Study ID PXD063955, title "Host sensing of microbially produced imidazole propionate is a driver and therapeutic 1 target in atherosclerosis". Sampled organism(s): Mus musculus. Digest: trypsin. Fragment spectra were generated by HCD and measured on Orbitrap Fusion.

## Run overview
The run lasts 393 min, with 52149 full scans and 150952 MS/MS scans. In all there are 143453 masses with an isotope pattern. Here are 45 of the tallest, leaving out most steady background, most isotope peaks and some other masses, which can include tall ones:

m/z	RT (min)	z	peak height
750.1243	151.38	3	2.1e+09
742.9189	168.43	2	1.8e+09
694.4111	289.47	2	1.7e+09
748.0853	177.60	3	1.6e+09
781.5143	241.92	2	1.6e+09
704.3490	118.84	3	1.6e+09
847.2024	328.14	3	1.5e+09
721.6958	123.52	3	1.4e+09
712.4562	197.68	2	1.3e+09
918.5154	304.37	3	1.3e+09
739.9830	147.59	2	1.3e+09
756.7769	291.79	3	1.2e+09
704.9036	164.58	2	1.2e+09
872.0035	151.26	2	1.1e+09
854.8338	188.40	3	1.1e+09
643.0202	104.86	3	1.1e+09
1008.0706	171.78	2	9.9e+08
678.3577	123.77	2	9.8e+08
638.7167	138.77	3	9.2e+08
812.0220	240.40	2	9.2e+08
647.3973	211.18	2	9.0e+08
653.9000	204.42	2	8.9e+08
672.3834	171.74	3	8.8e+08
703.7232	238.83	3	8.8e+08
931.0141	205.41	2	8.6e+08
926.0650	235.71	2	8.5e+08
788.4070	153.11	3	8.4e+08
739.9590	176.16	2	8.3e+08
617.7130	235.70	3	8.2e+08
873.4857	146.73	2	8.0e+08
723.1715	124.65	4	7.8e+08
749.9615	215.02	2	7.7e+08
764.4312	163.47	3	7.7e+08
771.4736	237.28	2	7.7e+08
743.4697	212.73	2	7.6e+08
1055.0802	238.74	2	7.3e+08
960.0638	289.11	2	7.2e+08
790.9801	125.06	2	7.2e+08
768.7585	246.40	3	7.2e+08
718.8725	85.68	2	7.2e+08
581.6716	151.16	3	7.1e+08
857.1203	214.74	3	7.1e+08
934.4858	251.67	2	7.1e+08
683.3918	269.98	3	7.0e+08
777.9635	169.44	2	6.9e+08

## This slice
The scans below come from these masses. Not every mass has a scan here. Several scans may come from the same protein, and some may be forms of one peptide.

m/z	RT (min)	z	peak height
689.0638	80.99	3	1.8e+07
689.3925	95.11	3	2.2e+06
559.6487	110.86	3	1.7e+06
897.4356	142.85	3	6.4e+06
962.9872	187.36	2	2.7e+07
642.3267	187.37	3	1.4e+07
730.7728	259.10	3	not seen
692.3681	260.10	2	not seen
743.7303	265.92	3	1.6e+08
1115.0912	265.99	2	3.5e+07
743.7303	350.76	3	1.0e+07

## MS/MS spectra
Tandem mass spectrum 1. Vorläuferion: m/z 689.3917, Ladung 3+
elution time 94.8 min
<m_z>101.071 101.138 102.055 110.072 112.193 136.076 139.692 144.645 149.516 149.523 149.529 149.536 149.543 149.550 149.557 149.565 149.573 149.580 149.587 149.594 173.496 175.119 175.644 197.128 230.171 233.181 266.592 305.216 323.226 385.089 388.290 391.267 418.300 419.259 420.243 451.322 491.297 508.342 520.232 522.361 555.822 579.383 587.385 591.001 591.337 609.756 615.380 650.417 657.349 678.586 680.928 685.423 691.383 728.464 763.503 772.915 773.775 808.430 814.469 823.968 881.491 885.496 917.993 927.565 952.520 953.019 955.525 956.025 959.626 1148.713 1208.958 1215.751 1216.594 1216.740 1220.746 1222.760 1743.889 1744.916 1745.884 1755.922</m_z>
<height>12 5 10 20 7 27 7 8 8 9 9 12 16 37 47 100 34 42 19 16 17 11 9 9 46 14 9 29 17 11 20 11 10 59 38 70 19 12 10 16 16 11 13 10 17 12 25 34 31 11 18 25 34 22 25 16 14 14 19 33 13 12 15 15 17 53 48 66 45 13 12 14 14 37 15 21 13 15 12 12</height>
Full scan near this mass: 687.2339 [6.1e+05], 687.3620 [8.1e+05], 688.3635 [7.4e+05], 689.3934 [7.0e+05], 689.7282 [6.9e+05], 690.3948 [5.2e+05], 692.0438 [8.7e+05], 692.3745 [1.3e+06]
Interpreted peaks:
451.32 y1
522.36 y2
685.42 y3
814.47 y4
885.50 y5
823.97 y9^2
420.24 b1
491.30 b3^2
555.82 b4^2
591.34 b5^2
691.38 b7^2
772.92 b8^2
808.43 b9^2
102.06 immonium E
136.08 immonium Y
305.22 intact tag
ID: (tmtpro)-N(deam)K(tmtpro)EEAAEYAK(tmtpro) [99%]
Protein: Small ribosomal subunit protein eS6 (Rps6, P62754)

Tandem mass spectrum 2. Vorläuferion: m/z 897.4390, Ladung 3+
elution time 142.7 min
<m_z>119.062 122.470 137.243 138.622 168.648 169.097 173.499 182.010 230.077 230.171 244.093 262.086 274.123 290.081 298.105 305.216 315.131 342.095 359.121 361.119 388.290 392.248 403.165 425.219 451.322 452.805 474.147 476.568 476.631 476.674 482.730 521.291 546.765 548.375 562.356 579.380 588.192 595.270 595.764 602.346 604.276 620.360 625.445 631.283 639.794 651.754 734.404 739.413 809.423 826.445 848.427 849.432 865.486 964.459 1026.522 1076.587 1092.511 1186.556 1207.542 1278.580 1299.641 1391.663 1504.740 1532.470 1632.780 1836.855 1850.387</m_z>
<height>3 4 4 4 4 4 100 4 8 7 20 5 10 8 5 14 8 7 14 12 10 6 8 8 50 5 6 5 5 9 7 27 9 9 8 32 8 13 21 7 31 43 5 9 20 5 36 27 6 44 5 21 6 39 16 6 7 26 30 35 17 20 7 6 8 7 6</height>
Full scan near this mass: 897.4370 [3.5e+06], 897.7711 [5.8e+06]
Interpreted peaks:
451.32 y1
579.38 y2
739.41 y3
826.45 y4
1026.52 y6
1186.56 y7
1299.64 y8
392.25 b1
521.29 b2
620.36 b3
734.40 b4
849.43 b5
964.46 b6
1092.51 b7
1207.54 b8
1278.58 b9
1391.66 b10
1504.74 b11
562.36 y2-NH3
809.42 y4-NH3
602.35 b3-H2O
230.08 internal-ND
244.09 internal-DQ
262.09 internal-C(cam)E-CO
274.12 internal-LC(cam)
290.08 internal-C(cam)E
315.13 internal-QDA
359.12 internal-DDQ
361.12 internal-C(cam)EA
403.17 internal-LC(cam)E
474.15 internal-DDQD
305.22 intact tag
ID: (tmtpro)-SEVNDDQDAILC(cam)EASC(cam)QK(tmtpro) [99%]
Protein: Pygopus 2 (Pygo2, Q80V76)

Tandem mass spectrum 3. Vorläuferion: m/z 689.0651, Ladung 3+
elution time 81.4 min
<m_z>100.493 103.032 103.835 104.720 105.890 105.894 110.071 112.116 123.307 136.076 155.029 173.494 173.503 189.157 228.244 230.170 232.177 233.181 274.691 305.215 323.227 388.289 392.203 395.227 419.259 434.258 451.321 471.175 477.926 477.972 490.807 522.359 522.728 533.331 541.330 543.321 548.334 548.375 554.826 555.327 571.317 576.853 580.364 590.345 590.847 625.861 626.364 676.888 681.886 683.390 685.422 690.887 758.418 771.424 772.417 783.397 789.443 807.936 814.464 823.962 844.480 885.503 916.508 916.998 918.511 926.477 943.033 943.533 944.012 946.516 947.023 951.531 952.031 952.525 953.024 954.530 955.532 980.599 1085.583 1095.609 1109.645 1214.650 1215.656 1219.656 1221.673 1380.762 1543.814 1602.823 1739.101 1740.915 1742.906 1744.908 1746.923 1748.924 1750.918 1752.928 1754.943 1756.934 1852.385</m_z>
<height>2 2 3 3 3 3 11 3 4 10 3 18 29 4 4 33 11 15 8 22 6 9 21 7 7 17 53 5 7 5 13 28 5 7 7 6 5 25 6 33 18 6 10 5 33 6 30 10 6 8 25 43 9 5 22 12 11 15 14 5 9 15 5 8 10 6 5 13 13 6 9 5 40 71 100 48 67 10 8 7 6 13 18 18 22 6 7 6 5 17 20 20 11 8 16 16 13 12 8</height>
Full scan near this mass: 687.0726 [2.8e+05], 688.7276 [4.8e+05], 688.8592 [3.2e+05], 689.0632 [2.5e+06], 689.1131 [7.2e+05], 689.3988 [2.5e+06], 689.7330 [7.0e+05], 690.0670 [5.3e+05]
Compared with scan 1, this peptide measures about 0.98 Da lighter. Recurring here: that scan's y1, y2, y3, y4, y5 and y9^2. Shifted by that mass, divided by the ion's charge: scan 1's b1 to 419.26, b3^2 to 490.81, b4^2 to 555.33, b5^2 to 590.85, b7^2 to 690.89.
Interpreted peaks:
451.32 y1
522.36 y2
685.42 y3
814.46 y4
885.50 y5
1085.58 y7
823.96 y9^2
419.26 b1
980.60 b3
490.81 b3^2
1109.65 b4
555.33 b4^2
590.85 b5^2
626.36 b6^2
1380.76 b7
690.89 b7^2
1543.81 b8
772.42 b8^2
807.94 b9^2
681.89 b7-H2O^2
683.39 precursor-NH3^3
136.08 immonium Y
305.22 intact tag
ID: (tmtpro)-NK(tmtpro)EEAAEYAK(tmtpro) [99%]
Protein: Small ribosomal subunit protein eS6 (Rps6, P62754)

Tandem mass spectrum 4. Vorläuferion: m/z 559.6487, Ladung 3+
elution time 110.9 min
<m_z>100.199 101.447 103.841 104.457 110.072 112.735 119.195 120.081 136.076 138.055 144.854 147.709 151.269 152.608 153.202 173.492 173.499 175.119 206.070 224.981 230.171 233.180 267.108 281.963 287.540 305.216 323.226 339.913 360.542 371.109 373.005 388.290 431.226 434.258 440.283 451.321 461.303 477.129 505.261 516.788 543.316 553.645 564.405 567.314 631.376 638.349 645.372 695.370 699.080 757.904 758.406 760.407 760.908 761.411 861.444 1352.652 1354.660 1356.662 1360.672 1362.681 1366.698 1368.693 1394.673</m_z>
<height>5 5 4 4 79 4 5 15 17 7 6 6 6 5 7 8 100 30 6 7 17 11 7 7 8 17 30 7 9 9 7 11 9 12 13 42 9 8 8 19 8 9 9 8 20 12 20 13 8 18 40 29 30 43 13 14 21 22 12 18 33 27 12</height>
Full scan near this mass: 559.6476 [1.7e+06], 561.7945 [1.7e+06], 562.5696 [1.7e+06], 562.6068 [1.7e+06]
Interpreted peaks: none
ID: none found

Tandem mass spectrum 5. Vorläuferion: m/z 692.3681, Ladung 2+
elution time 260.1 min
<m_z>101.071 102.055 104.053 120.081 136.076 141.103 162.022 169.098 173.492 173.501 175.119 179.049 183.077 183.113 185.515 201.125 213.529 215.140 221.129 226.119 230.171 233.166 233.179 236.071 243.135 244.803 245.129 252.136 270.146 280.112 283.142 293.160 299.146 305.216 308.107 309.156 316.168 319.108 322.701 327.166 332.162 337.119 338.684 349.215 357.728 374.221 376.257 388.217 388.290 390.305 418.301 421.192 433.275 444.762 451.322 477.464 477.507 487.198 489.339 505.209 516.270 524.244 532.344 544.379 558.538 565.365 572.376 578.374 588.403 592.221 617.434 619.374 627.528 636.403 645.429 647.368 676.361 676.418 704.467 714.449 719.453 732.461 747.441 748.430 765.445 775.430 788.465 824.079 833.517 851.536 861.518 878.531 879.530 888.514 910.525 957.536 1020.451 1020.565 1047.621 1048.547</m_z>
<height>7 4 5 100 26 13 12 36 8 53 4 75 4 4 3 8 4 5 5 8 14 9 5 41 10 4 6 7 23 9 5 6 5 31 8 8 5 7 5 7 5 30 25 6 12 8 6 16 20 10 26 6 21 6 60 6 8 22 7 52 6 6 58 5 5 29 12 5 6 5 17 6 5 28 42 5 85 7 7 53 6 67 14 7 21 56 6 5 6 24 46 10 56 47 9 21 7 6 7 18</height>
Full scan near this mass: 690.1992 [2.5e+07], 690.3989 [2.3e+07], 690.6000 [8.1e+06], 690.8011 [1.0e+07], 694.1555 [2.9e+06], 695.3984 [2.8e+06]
Interpreted peaks:
179.05 y1
236.07 y2
337.12 y3
505.21 y5
418.30 b1
532.34 b2
645.43 b3
732.46 b4
879.53 b5
1047.62 b7
319.11 y3-H2O
487.20 y5-H2O
714.45 b4-H2O
861.52 b5-H2O
390.31 a1
617.43 a3
704.47 a4
851.54 a5
252.14 internal-PAT-H2O
270.15 internal-PAT
316.17 internal-FPA
327.17 internal-PATG
332.16 internal-SFP
120.08 immonium F
305.22 intact tag
ID: (tmtpro)-LNISFPATGC(cam) [99%]
Protein: Small ribosomal subunit protein eS6 (Rps6, P62754)

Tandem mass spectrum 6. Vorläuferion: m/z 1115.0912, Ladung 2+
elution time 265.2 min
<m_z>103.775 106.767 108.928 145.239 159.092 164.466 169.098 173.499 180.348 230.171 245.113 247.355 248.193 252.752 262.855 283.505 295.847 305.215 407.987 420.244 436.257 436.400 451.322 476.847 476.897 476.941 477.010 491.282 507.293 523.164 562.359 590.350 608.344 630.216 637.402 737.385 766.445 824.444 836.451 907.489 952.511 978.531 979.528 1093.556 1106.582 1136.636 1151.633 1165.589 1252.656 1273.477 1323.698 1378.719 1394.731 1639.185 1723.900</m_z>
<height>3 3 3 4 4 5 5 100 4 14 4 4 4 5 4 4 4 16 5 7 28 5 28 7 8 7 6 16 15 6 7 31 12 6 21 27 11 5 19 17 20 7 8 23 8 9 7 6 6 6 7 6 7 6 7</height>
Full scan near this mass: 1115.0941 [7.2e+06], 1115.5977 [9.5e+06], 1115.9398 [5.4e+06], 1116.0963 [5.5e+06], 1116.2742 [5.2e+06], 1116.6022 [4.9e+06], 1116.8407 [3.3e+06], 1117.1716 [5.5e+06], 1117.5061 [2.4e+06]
Interpreted peaks:
451.32 y1
637.40 y2
766.45 y3
952.51 y5
1136.64 y7
436.26 b1
507.29 b2
608.34 b3
737.39 b4
836.45 b5
907.49 b6
978.53 b7
1093.56 b8
1106.58 precursor-NH3^2
159.09 immonium W
305.22 intact tag
979.53 b7 iso1
ID: (tmtpro)-MATEVAADALGEEWK(tmtpro) [99%]
Protein: Small ribosomal subunit protein eS6 (Rps6, P62754)

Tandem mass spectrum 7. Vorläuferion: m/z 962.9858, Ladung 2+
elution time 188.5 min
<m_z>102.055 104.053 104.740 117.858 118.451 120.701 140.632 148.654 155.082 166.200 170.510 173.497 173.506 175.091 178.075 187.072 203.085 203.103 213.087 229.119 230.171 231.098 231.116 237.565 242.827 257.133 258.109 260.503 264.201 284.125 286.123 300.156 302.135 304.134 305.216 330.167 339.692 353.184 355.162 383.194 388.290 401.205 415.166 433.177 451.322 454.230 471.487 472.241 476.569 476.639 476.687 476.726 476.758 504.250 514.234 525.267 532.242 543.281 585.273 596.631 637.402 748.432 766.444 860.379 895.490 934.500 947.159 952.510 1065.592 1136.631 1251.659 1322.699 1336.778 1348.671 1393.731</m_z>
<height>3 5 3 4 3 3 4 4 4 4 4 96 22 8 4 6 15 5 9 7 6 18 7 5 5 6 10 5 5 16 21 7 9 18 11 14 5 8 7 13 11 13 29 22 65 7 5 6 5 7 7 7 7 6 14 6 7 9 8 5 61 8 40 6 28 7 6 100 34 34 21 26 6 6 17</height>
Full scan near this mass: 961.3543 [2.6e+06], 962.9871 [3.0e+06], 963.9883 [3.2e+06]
Compared with scan 6, this peptide measures about 304.21 Da lighter. Shared peaks include that scan's y1, y2, y3, y5 and y7. Shifted by that mass: that scan's b2 to 203.09, b3 to 304.13, b4 to 433.18, b5 to 532.24.
Interpreted peaks:
451.32 y1
637.40 y2
766.44 y3
895.49 y4
952.51 y5
1065.59 y6
1136.63 y7
1251.66 y8
1322.70 y9
1393.73 y10
203.09 b2
304.13 b3
433.18 b4
532.24 b5
860.38 b9
748.43 y3-H2O
934.50 y5-H2O
286.12 b3-H2O
415.17 b4-H2O
514.23 b5-H2O
585.27 b6-H2O
175.09 a2
504.25 a5
187.07 internal-AD
203.10 internal-TE-CO
213.09 internal-TE-H2O
229.12 internal-EV
231.10 internal-TE
258.11 internal-AAD
284.13 internal-ATE-H2O
300.16 internal-EVA
302.14 internal-ATE
330.17 internal-TEV
401.21 internal-ATEV
102.06 immonium E
104.05 immonium M
305.22 intact tag
ID: MATEVAADALGEEWK(tmtpro) [99%]
Protein: Small ribosomal subunit protein eS6 (Rps6, P62754)

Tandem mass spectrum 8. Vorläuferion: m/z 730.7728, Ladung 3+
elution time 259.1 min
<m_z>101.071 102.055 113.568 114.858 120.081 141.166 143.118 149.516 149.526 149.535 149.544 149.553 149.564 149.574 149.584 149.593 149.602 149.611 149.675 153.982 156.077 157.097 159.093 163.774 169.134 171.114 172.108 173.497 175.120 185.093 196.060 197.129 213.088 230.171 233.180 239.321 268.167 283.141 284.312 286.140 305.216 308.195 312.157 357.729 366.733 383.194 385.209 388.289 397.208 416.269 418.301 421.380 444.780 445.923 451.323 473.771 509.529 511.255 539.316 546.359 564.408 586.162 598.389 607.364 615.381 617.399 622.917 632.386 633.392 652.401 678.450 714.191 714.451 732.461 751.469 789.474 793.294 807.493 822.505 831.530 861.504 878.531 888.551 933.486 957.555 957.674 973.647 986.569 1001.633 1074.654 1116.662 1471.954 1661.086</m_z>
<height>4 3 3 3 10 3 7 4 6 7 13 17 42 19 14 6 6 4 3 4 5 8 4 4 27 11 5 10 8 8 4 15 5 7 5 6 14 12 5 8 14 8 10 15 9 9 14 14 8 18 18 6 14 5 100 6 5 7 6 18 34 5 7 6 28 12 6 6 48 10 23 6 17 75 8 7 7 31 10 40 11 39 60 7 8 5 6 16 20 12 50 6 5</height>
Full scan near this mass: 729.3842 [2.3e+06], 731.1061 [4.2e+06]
Interpreted peaks:
451.32 y1
564.41 y2
678.45 y3
807.49 y4
878.53 y5
1074.65 y7
418.30 b1
546.36 b3
633.39 b4
732.46 b5
831.53 b6
888.55 b7
1001.63 b8
1116.66 b9
861.50 y5-NH3
615.38 b4-H2O
714.45 b5-H2O
973.65 a8
143.12 internal-GI-CO
157.10 internal-VG
169.13 internal-PV-CO
171.11 internal-GI
185.09 internal-DP-CO
197.13 internal-PV
213.09 internal-DP
268.17 internal-PVA
286.14 internal-GID
312.16 internal-DPV
383.19 internal-GIDP
385.21 internal-VGID
397.21 internal-PVAE
511.26 internal-PVAEN
102.06 immonium E
305.22 intact tag
ID: (tmtpro)-LGASVVGIDPVAENIK(tmtpro) [99%]
Protein: Ubiquinone biosynthesis O-methyltransferase, mitochondrial (Coq3, Q8BMS4)

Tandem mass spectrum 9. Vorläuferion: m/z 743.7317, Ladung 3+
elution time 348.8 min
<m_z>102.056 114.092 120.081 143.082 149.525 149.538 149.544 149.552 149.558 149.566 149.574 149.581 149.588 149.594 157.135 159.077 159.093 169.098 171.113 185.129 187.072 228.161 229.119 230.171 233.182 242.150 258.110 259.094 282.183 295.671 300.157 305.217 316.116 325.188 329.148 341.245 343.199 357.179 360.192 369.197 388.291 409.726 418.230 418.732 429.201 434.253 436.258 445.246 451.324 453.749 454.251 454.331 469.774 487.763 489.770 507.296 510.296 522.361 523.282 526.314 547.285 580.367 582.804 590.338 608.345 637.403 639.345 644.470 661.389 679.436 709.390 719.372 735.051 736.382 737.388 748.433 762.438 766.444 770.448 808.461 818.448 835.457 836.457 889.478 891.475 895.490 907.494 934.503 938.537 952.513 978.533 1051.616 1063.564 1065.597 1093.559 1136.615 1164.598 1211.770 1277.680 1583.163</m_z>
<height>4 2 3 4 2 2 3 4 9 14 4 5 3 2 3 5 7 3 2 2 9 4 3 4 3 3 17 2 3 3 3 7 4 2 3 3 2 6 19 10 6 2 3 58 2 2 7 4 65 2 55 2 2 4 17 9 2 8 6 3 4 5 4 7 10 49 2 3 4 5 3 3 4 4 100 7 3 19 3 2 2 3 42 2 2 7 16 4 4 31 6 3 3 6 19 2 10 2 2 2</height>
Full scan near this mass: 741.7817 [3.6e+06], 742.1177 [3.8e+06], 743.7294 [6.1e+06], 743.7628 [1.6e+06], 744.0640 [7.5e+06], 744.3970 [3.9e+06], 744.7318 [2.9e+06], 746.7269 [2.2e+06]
Same neutral mass as scan 6, in a different charge state, but 84 min later. The peaks in common include scan 6's b5, b6, b7, b8, y1, y2, y3 and y5.
Interpreted peaks:
451.32 y1
637.40 y2
766.44 y3
895.49 y4
952.51 y5
1065.60 y6
436.26 b1
507.30 b2
608.35 b3
737.39 b4
836.46 b5
907.49 b6
978.53 b7
1093.56 b8
1164.60 b9
1277.68 b10
748.43 y3-H2O
934.50 y5-H2O
590.34 b3-H2O
719.37 b4-H2O
818.45 b5-H2O
889.48 b6-H2O
709.39 a4
808.46 a5
143.08 internal-AA
157.14 internal-AL-CO
159.08 internal-AD-CO
171.11 internal-VA
185.13 internal-AL
187.07 internal-AD
229.12 internal-EV
242.15 internal-VAA
258.11 internal-AAD
259.09 internal-EE
300.16 internal-EVA
316.12 internal-GEE
329.15 internal-AADA
357.18 internal-VAAD
429.20 internal-LGEE
102.06 immonium E
159.09 immonium W
305.22 intact tag
ID: (tmtpro)-MATEVAADALGEEWK(tmtpro) [99%]
Protein: Small ribosomal subunit protein eS6 (Rps6, P62754)

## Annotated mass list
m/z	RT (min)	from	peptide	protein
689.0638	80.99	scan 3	(tmtpro)-NK(tmtpro)EEAAEYAK(tmtpro)	Rps6
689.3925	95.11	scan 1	(tmtpro)-N(deam)K(tmtpro)EEAAEYAK(tmtpro)	Rps6
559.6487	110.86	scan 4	not assigned	-
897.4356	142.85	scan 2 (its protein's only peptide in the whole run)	(tmtpro)-SEVNDDQDAILC(cam)EASC(cam)QK(tmtpro)	Pygo2 (rests on one peptide)
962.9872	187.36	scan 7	MATEVAADALGEEWK(tmtpro)	Rps6
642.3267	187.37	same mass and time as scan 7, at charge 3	MATEVAADALGEEWK(tmtpro)	Rps6
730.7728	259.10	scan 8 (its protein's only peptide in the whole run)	(tmtpro)-LGASVVGIDPVAENIK(tmtpro)	Coq3 (rests on one peptide)
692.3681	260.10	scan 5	(tmtpro)-LNISFPATGC(cam)	Rps6
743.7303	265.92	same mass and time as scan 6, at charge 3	(tmtpro)-MATEVAADALGEEWK(tmtpro)	Rps6
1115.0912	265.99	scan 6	(tmtpro)-MATEVAADALGEEWK(tmtpro)	Rps6
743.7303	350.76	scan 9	(tmtpro)-MATEVAADALGEEWK(tmtpro)	Rps6

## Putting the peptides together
- Scans 1, 3, 5, 6, 7 and 9: 3 peptides of Small ribosomal subunit protein eS6 (Rps6, P62754). These scans cover residues 3-12, 32-46 and 202-211 of its 249 residues.